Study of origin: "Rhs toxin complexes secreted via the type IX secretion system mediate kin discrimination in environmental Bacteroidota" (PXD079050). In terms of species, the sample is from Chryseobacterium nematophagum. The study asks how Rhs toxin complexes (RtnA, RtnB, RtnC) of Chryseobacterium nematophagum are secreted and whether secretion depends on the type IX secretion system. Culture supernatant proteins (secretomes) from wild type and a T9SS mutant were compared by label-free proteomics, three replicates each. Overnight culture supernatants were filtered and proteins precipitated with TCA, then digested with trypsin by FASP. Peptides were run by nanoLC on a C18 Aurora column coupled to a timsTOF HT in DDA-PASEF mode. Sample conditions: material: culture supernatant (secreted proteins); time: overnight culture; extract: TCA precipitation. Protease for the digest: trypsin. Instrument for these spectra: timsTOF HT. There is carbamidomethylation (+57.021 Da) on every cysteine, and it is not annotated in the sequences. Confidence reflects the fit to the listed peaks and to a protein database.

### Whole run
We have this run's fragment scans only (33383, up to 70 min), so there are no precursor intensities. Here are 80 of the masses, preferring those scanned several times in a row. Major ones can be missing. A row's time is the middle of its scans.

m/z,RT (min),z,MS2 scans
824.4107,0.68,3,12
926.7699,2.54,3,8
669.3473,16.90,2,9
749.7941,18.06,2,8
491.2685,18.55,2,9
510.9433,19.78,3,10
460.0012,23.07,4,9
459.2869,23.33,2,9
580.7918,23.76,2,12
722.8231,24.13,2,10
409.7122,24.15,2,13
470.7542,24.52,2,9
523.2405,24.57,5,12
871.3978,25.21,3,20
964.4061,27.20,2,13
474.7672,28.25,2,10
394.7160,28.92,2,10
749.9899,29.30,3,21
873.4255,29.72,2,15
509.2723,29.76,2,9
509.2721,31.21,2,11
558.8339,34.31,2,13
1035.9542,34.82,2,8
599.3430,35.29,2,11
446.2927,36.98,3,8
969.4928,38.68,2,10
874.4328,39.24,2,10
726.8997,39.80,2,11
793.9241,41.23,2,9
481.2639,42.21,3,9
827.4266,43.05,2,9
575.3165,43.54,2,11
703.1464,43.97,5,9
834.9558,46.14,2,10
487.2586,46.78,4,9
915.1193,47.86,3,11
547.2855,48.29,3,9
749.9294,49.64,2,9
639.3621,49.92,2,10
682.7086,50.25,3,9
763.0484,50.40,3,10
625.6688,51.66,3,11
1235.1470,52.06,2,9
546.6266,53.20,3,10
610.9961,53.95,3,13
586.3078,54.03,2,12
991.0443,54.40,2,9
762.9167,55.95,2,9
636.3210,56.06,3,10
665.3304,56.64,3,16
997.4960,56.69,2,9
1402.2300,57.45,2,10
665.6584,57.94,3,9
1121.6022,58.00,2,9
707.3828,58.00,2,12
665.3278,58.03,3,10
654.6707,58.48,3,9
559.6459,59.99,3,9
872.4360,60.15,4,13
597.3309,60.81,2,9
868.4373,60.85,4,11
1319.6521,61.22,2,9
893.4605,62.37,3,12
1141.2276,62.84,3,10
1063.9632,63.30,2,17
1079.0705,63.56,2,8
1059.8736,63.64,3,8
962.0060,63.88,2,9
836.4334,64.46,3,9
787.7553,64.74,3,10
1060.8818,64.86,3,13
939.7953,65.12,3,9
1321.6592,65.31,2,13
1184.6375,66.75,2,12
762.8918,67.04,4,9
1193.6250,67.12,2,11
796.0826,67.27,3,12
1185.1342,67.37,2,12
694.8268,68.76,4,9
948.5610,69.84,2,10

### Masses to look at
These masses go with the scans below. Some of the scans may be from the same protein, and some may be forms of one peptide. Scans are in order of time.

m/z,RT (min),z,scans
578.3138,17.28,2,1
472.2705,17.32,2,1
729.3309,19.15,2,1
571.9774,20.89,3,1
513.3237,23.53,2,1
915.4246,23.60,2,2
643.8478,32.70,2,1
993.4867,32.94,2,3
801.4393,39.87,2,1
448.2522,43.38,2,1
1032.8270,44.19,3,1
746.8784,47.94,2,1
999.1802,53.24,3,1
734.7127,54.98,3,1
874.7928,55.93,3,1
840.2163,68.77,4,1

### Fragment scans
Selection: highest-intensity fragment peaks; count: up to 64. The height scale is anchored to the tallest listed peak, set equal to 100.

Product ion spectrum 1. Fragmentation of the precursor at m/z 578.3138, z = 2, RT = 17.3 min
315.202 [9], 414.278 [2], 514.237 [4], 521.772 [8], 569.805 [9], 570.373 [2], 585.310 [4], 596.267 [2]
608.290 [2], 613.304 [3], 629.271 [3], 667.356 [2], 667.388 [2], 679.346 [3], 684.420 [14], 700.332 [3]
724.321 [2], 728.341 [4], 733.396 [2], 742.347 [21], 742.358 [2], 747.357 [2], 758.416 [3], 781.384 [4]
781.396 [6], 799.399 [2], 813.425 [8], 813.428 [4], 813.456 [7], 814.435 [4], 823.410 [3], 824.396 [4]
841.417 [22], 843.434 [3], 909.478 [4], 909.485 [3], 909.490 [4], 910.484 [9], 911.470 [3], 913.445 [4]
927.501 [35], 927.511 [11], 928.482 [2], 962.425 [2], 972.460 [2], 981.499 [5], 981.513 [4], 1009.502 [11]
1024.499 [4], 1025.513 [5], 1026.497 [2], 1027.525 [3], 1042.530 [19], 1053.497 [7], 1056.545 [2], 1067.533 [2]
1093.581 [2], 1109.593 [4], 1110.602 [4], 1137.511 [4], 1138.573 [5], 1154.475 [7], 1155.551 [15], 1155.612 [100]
First choice: LDNENRVPAK [almost certain]
Peaks accounted for: 315.202 = y3 | 414.278 = y4 | 570.373 = y5 | 684.420 = y6 | 813.456 = y7 | 927.501 = y8 | 1042.530 = y9 | 521.772 = y9++ | 742.347 = b6 | 841.417 = b7 | 1009.502 = b9 | 667.388 = y6-NH3 | 909.490 = y8-H2O | 910.484 = y8-NH3 | 1025.513 = y9-NH3 | 823.410 = b7-H2O | 824.396 = b7-NH3 | 813.425 = a7 | 981.513 = a9 | 569.805 = p-NH3++ | 1155.612 = p | 514.237 = int. NENR | 814.435 = a7 M+1

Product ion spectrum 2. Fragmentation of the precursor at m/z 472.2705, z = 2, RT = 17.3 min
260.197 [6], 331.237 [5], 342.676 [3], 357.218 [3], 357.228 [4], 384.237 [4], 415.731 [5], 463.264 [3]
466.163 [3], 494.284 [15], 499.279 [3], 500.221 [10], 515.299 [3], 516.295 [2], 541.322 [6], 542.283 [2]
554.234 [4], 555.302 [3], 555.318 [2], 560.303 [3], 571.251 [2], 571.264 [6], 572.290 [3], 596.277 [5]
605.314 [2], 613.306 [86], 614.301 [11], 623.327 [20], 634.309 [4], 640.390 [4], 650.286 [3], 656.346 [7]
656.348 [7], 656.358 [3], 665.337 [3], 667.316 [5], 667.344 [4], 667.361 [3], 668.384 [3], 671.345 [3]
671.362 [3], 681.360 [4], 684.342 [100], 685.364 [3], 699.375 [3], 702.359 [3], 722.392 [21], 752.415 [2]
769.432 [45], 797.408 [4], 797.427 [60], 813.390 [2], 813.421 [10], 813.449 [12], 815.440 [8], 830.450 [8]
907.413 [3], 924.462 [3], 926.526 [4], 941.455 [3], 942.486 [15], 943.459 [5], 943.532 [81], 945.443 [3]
First choice: LNRNDALK [almost certain]
Peaks accounted for: 260.197 = y2 | 331.237 = y3 | 560.303 = y5 | 830.450 = y7 | 415.731 = y7++ | 384.237 = b3 | 613.306 = b5 | 684.342 = b6 | 342.676 = b6++ | 797.427 = b7 | 699.375 = y6-NH3 | 813.421 = y7-NH3 | 596.277 = b5-NH3 | 667.316 = b6-NH3 | 656.348 = a6 | 769.432 = a7 | 463.264 = p-H2O++ | 943.532 = p | 500.221 = int. NRND

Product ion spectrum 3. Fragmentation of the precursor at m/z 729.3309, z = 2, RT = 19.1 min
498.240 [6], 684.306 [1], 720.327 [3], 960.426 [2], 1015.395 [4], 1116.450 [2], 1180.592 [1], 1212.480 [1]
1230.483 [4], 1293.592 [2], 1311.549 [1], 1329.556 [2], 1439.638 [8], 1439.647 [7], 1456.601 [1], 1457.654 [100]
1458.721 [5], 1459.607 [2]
First choice: KVNTGCNADMGYK [almost certain]
Peaks accounted for: 498.240 = y4 | 684.306 = y6 | 1015.395 = y9 | 1116.450 = y10 | 1230.483 = y11 | 1329.556 = y12 | 960.426 = b9 | 1311.549 = b12 | 1212.480 = y11-H2O | 720.327 = p-H2O++ | 1457.654 = p

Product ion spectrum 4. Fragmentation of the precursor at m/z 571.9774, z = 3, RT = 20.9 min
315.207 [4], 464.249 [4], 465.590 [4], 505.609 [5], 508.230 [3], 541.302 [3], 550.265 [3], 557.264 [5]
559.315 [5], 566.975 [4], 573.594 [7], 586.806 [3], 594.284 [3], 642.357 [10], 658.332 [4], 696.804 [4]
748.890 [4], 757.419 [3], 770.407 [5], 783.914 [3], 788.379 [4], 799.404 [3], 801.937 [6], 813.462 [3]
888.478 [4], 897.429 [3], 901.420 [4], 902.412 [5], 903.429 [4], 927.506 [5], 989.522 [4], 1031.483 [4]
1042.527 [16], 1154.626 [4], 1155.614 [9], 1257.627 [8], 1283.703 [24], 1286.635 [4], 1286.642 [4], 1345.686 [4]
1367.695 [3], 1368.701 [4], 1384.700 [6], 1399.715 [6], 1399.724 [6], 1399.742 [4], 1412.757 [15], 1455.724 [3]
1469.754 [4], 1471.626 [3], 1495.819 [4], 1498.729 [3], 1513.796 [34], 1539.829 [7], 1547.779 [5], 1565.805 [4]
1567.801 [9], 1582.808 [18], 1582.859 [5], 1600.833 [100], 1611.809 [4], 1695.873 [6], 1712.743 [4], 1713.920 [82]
Compared with scan 1, the neutral mass is about 558.30 Da heavier. Shared peaks include that scan's y3, y7, y8 and y9. Shifted by that mass: that scan's b7 to 1399.715 (b12 here), b9 to 1567.801 (b14 here).
First choice: ISTEKLDNENRVPAK [almost certain]
Peaks accounted for: 315.207 = y3 | 813.462 = y7 | 927.506 = y8 | 464.249 = y8++ | 1042.527 = y9 | 1155.614 = y10 | 1283.703 = y11 | 642.357 = y11++ | 1412.757 = y12 | 1513.796 = y13 | 1600.833 = y14 | 559.315 = b5 | 1399.715 = b12 | 748.890 = b13++ | 1567.801 = b14 | 1582.808 = y14-H2O | 541.302 = b5-H2O | 770.407 = b7-NH3 | 1713.920 = p

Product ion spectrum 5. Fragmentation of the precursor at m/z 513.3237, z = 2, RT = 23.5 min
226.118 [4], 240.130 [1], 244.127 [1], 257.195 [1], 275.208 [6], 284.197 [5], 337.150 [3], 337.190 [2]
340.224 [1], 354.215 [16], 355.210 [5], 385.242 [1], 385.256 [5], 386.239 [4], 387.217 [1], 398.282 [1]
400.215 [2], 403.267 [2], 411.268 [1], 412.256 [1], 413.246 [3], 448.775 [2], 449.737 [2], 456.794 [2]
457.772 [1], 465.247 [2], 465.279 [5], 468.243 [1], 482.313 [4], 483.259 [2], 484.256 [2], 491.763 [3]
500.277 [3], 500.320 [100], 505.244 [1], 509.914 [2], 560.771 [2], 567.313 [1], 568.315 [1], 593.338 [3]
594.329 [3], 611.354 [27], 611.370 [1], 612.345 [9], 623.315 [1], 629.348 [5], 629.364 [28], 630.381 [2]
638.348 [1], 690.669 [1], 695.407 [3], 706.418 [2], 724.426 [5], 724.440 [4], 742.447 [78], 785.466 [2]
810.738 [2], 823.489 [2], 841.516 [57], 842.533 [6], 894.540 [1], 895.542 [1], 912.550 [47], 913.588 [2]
First choice: LAVLEPQKK [almost certain]
Peaks accounted for: 275.208 = y2 | 403.267 = y3 | 500.320 = y4 | 629.364 = y5 | 742.447 = y6 | 841.516 = y7 | 912.550 = y8 | 284.197 = b3 | 257.195 = y2-H2O | 385.256 = y3-H2O | 386.239 = y3-NH3 | 482.313 = y4-H2O | 611.354 = y5-H2O | 724.440 = y6-H2O | 412.256 = y7-H2O++ | 894.540 = y8-H2O | 226.118 = int. PQ | 354.215 = int. PQK | 468.243 = int. LEPQ | 483.259 = int. EPQK | 895.542 = y8-H2O M+1

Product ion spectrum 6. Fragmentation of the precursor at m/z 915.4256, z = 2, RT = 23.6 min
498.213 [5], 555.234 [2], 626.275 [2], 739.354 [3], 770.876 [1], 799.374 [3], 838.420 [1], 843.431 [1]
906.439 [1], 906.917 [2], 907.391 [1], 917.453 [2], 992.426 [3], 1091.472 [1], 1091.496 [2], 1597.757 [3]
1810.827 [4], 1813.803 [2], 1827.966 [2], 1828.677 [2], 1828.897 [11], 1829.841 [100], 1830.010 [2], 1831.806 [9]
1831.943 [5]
First choice: unidentified
Several fragments fit a peptide of similar m/z: TMGHAGAIVGGDEDTAQAK, 2+, precursor 914.93. Ions: 498.213 = b5 | 555.234 = b6 | 626.275 = b7 | 739.354 = b8 | 838.420 = b9

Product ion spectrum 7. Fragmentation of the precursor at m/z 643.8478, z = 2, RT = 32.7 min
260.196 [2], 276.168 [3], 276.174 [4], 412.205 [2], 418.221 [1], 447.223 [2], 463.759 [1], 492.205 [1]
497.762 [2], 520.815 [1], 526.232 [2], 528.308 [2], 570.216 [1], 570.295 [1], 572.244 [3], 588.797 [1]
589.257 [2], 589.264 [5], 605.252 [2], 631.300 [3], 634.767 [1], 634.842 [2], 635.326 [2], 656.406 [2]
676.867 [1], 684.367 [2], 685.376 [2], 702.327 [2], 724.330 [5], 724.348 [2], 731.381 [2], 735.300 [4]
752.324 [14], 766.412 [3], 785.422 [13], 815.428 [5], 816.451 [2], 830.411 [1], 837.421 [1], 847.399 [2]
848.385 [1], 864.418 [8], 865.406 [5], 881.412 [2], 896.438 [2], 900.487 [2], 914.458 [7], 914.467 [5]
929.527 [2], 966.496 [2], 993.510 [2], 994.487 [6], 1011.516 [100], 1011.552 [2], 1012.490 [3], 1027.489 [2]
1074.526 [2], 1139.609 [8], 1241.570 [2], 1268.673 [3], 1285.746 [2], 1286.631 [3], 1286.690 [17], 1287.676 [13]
First choice: FKPETFNYIK [almost certain]
Peaks accounted for: 260.196 = y2 | 684.367 = y5 | 785.422 = y6 | 914.458 = y7 | 1011.516 = y8 | 1139.609 = y9 | 276.168 = b2 | 864.418 = b7 | 1027.489 = b8 | 896.438 = y7-H2O | 993.510 = y8-H2O | 994.487 = y8-NH3 | 847.399 = b7-NH3 | 634.842 = p-H2O++ | 635.326 = p-NH3++ | 492.205 = int. ETFN | 589.257 = int. PETFN | 752.324 = int. PETFNY

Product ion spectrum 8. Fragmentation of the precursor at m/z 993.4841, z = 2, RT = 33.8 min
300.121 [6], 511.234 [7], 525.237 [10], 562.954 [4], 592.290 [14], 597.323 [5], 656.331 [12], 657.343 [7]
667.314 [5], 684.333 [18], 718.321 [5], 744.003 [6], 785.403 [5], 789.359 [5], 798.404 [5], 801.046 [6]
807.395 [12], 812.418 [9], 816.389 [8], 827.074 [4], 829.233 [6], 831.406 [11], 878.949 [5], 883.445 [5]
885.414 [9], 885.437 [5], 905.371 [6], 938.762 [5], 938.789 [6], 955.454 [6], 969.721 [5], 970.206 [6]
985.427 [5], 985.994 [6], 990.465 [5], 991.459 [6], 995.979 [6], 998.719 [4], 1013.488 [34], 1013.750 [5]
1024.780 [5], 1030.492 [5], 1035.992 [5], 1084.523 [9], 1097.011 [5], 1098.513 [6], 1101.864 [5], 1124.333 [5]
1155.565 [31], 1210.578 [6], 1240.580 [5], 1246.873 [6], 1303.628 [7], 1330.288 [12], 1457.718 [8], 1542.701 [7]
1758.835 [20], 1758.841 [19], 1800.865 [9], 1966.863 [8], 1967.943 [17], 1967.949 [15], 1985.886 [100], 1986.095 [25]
First choice: LNQGEAAFAASNTNISSYK [highly likely]
Peaks accounted for: 597.323 = y5 | 812.418 = y7 | 1013.488 = y9 | 1084.523 = y10 | 1155.565 = y11 | 1758.835 = y17 | 684.333 = b7 | 831.406 = b8 | 525.237 = b5-NH3 | 667.314 = b7-NH3 | 885.414 = b9-NH3 | 955.454 = b10-H2O

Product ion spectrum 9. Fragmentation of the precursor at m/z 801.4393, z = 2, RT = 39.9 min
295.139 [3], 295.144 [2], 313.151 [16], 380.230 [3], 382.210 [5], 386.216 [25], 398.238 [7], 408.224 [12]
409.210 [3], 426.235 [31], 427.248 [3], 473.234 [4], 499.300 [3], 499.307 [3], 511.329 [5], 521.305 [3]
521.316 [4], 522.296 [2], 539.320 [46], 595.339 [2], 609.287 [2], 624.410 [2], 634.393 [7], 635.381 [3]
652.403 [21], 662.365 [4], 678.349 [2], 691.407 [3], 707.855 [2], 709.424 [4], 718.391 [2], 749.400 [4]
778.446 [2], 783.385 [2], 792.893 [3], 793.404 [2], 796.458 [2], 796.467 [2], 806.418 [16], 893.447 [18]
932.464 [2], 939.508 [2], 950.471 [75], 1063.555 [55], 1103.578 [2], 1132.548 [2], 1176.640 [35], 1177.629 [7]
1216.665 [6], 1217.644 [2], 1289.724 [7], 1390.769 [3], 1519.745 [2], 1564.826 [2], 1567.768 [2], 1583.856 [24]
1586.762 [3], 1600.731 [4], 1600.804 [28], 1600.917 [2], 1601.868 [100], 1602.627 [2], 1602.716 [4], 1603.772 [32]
First choice: PNTIIIGSGSYIPNR [almost certain]
Peaks accounted for: 386.216 = y3 | 499.300 = y4 | 662.365 = y5 | 749.400 = y6 | 806.418 = y7 | 893.447 = y8 | 950.471 = y9 | 1063.555 = y10 | 1176.640 = y11 | 1289.724 = y12 | 1390.769 = y13 | 313.151 = b3 | 426.235 = b4 | 539.320 = b5 | 652.403 = b6 | 709.424 = b7 | 796.458 = b8 | 1103.578 = b11 | 1216.665 = b12 | 932.464 = y9-H2O | 295.139 = b3-H2O | 408.224 = b4-H2O | 409.210 = b4-NH3 | 521.305 = b5-H2O | 522.296 = b5-NH3 | 634.393 = b6-H2O | 635.381 = b6-NH3 | 778.446 = b8-H2O | 398.238 = a4 | 511.329 = a5 | 624.410 = a6 | 1601.868 = p

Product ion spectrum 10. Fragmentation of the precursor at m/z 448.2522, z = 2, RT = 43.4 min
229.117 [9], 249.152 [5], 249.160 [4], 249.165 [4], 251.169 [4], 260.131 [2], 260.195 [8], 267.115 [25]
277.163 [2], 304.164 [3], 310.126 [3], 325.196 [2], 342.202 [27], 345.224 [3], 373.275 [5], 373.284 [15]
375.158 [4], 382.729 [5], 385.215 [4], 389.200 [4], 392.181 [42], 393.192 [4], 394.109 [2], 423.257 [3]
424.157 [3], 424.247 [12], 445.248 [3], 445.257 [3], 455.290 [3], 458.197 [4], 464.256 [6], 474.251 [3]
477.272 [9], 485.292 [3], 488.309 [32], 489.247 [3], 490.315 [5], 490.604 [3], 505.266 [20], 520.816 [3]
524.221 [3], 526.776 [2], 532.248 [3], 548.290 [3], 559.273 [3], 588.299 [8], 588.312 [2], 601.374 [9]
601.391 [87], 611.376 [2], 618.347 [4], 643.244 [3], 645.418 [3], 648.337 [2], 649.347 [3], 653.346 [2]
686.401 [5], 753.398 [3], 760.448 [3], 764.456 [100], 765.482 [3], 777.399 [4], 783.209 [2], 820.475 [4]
First choice: MYIDILK [almost certain]
Peaks accounted for: 260.195 = y2 | 373.284 = y3 | 488.309 = y4 | 601.391 = y5 | 764.456 = y6 | 382.729 = y6++ | 267.115 = a2 | 229.117 = int. ID | 342.202 = int. IDI | 392.181 = int. YID | 455.290 = int. IDIL | 505.266 = int. YIDI

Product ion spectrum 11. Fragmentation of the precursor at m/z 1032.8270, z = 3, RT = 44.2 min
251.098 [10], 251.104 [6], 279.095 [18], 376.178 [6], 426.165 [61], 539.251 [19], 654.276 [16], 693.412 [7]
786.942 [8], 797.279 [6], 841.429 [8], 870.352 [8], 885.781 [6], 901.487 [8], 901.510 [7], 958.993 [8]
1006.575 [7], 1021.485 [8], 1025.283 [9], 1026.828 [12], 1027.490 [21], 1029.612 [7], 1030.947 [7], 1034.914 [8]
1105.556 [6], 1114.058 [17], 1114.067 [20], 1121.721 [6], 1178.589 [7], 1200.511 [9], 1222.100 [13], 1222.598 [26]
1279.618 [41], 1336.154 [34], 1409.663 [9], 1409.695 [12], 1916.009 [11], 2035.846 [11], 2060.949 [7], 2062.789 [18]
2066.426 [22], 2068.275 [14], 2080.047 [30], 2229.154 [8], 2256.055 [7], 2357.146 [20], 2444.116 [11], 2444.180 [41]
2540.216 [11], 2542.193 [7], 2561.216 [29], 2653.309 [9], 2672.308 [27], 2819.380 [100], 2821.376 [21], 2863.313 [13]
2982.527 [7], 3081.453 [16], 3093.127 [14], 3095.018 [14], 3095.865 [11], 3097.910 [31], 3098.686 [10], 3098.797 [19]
First choice: DYFIDSEFYTDEGEKIDKPTQEVISK [highly likely]
Peaks accounted for: 901.510 = y8 | 1029.612 = y9 | 693.412 = y12++ | 958.993 = y17++ | 2080.047 = y18 | 1114.058 = y19++ | 1178.589 = y20++ | 1222.100 = y21++ | 1279.618 = y22++ | 1336.154 = y23++ | 1409.695 = y24++ | 279.095 = b2 | 426.165 = b3 | 539.251 = b4 | 654.276 = b5 | 870.352 = b7 | 2863.313 = b24 | 1105.556 = y19-NH3++ | 2540.216 = y22-H2O | 2653.309 = y23-H2O | 251.104 = a2 | 1026.828 = p-H2O+++ | 1222.598 = y21++ M+1

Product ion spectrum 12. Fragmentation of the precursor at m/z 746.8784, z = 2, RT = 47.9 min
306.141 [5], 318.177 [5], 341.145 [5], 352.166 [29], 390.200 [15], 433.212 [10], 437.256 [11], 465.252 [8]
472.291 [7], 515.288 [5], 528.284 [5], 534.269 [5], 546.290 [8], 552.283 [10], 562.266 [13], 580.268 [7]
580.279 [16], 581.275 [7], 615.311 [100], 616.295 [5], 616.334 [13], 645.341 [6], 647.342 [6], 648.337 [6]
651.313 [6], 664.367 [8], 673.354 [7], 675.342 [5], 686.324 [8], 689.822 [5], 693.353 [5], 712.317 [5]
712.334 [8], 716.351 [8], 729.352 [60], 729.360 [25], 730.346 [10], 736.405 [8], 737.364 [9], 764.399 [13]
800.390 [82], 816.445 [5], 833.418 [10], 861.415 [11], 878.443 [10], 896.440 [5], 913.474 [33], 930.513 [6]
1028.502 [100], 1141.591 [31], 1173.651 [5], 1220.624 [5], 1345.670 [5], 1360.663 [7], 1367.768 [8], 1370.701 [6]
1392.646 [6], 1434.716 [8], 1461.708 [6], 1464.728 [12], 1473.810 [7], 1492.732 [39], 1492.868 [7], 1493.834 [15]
First choice: FGFIDLANPQDQK [almost certain]
Peaks accounted for: 390.200 = y3 | 615.311 = y5 | 729.352 = y6 | 800.390 = y7 | 913.474 = y8 | 1028.502 = y9 | 1141.591 = y10 | 1345.670 = y12 | 352.166 = b3 | 465.252 = b4 | 580.279 = b5 | 693.353 = b6 | 764.399 = b7 | 878.443 = b8 | 712.334 = y6-NH3 | 896.440 = y8-NH3 | 562.266 = b5-H2O | 861.415 = b8-NH3 | 437.256 = a4 | 552.283 = a5 | 736.405 = a7 | 341.145 = int. PQD | 433.212 = int. GFID

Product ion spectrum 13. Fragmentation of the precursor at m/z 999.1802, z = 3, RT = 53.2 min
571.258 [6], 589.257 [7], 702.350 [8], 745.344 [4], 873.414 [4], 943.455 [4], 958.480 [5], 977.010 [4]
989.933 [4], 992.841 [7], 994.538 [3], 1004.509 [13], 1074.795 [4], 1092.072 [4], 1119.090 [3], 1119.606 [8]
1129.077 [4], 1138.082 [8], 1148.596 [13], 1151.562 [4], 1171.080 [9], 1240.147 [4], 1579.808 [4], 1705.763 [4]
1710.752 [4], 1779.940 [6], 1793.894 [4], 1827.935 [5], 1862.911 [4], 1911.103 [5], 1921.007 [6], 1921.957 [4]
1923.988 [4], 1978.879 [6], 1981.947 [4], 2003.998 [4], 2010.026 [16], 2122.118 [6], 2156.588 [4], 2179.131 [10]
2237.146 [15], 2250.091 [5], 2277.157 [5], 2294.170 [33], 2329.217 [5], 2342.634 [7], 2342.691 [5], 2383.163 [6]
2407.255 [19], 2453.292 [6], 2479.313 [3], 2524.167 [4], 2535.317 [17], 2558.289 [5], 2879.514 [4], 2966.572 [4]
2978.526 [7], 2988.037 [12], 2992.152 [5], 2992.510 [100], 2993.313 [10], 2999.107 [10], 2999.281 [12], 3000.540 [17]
First choice: SMELGALGGGISGSGPSIFMLAEKEETAKK [about even]
Peaks accounted for: 2010.026 = y19 | 2237.146 = y22 | 2294.170 = y23 | 2407.255 = y24 | 2535.317 = y26 | 702.350 = b7 | 873.414 = b10 | 2277.157 = y23-NH3 | 571.258 = b6-H2O

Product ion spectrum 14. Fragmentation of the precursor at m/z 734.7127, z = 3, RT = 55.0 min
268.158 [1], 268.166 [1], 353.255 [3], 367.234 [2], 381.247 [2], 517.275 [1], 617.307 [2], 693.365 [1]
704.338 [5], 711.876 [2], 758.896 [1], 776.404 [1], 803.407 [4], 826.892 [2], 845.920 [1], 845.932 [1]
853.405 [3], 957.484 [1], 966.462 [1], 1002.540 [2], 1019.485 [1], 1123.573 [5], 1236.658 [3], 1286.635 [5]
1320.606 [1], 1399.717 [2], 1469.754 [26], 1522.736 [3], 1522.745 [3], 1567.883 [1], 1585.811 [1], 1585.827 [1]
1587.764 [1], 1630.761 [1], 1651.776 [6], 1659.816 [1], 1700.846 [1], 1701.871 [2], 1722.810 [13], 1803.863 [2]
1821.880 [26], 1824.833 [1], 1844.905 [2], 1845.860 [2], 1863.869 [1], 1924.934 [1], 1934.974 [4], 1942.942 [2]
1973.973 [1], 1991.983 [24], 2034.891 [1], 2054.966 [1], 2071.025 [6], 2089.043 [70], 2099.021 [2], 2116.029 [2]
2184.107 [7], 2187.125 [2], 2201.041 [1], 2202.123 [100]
First choice: unidentified

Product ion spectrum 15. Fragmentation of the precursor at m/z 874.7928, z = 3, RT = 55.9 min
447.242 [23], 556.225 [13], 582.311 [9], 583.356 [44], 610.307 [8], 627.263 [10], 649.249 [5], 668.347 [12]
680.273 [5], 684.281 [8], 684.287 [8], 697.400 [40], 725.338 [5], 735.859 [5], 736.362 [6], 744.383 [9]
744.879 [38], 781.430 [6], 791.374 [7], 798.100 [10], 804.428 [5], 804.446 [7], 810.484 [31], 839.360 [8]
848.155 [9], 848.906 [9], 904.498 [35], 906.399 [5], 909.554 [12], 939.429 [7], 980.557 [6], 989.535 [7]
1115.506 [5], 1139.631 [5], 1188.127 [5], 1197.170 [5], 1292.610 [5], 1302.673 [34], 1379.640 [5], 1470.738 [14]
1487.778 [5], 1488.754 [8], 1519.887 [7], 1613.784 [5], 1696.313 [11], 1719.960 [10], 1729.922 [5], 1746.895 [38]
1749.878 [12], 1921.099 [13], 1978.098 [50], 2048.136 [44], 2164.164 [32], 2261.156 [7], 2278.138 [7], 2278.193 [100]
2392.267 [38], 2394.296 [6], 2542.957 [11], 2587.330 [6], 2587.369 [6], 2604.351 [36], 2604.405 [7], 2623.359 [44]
First choice: ETIDDAGLSIEDIDKILIHQANAK [highly likely]
Peaks accounted for: 668.347 = y6 | 781.430 = y7 | 804.446 = y14++ | 904.498 = y16++ | 1978.098 = y18 | 2164.164 = y20 | 2392.267 = y22 | 798.100 = y22+++ | 2261.156 = y21-H2O | 1188.127 = y22-NH3++ | 556.225 = b5-H2O | 627.263 = b6-H2O | 684.281 = b7-H2O

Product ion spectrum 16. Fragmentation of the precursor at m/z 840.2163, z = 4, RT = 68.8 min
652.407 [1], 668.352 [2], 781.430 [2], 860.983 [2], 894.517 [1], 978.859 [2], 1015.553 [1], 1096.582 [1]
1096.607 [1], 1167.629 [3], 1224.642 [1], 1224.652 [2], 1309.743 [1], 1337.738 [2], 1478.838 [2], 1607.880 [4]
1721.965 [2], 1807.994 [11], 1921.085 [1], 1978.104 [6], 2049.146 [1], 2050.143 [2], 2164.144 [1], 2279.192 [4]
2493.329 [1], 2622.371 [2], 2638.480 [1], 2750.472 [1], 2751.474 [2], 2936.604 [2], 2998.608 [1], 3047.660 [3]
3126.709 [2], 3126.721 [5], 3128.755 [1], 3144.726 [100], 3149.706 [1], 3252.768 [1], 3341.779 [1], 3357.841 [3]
Relative to scan 15, the neutral mass is about 735.48 Da heavier. Recurring here: that scan's y6, y7, y18 and y20.
First choice: NVPIAIKETIDDAGLSIEDIDKILIHQANAK [almost certain]
Peaks accounted for: 668.352 = y6 | 781.430 = y7 | 894.517 = y8 | 1478.838 = y13 | 1607.880 = y14 | 860.983 = y15++ | 1807.994 = y16 | 1921.085 = y17 | 1978.104 = y18 | 2049.146 = y19 | 2164.144 = y20 | 2279.192 = y21 | 2493.329 = y23 | 2622.371 = y24 | 2750.472 = y25 | 978.859 = y27+++ | 3047.660 = y28 | 3144.726 = y29 | 3126.709 = y29-H2O | 3357.841 = p | 652.407 = int. PIAIKE | 2050.143 = y19 M+1 | 2751.474 = y25 M+1

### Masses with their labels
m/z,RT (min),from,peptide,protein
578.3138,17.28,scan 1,LDNENRVPAK,YceI family protein (A0A3M7L9N3)
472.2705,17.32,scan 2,LNRNDALK,Peptidase M12A domain-containing protein (A0A3M7LB54)
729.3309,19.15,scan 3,KVNTGCNADMGYK,Peptidase M12A domain-containing protein (A0A3M7LB54)
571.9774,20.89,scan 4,ISTEKLDNENRVPAK,YceI family protein (A0A3M7L9N3)
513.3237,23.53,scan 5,LAVLEPQKK,Glycosyl hydrolase (A0A3M7LE84)
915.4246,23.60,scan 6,not assigned,-
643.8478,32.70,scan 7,FKPETFNYIK,Peptidase M12A domain-containing protein (A0A3M7LB54)
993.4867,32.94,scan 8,LNQGEAAFAASNTNISSYK,Glycosyl hydrolase (A0A3M7LE84)
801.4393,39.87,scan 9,PNTIIIGSGSYIPNR,Ketoacyl-ACP synthase III (A0A3M7LAC9)
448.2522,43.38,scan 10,MYIDILK,Peptidase M12A domain-containing protein (A0A3M7LB54)
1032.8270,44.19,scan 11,DYFIDSEFYTDEGEKIDKPTQEVISK,Ketoacyl-ACP synthase III (A0A3M7LAC9)
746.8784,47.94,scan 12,FGFIDLANPQDQK,Glycosyl hydrolase (A0A3M7LE84)
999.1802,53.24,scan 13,SMELGALGGGISGSGPSIFMLAEKEETAKK (uncertain),"thrB, if the peptide is right"
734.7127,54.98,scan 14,not assigned,-
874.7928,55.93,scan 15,ETIDDAGLSIEDIDKILIHQANAK,Ketoacyl-ACP synthase III (A0A3M7LAC9)
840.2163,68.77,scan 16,NVPIAIKETIDDAGLSIEDIDKILIHQANAK,Ketoacyl-ACP synthase III (A0A3M7LAC9)

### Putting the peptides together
- Scans 1 and 4: 2 peptides of YceI family protein (D1632_13955, A0A3M7L9N3). These scans cover residues 192-206 of its 208 residues.
- Scans 2, 3, 7 and 10: 4 peptides of Peptidase M12A domain-containing protein (D1632_10425, A0A3M7LB54). These scans cover residues 158-170, 205-222 and 604-610 of its 610 residues.
- Scans 5, 8 and 12: 3 peptides of Glycosyl hydrolase (D1632_09345, A0A3M7LE84). These scans cover residues 53-65, 145-153 and 170-188 of its 342 residues.
- Scans 9, 11, 15 and 16: 4 peptides of Ketoacyl-ACP synthase III (D1632_08965, A0A3M7LAC9). These scans cover residues 2-16, 21-46 and 245-275 of its 355 residues.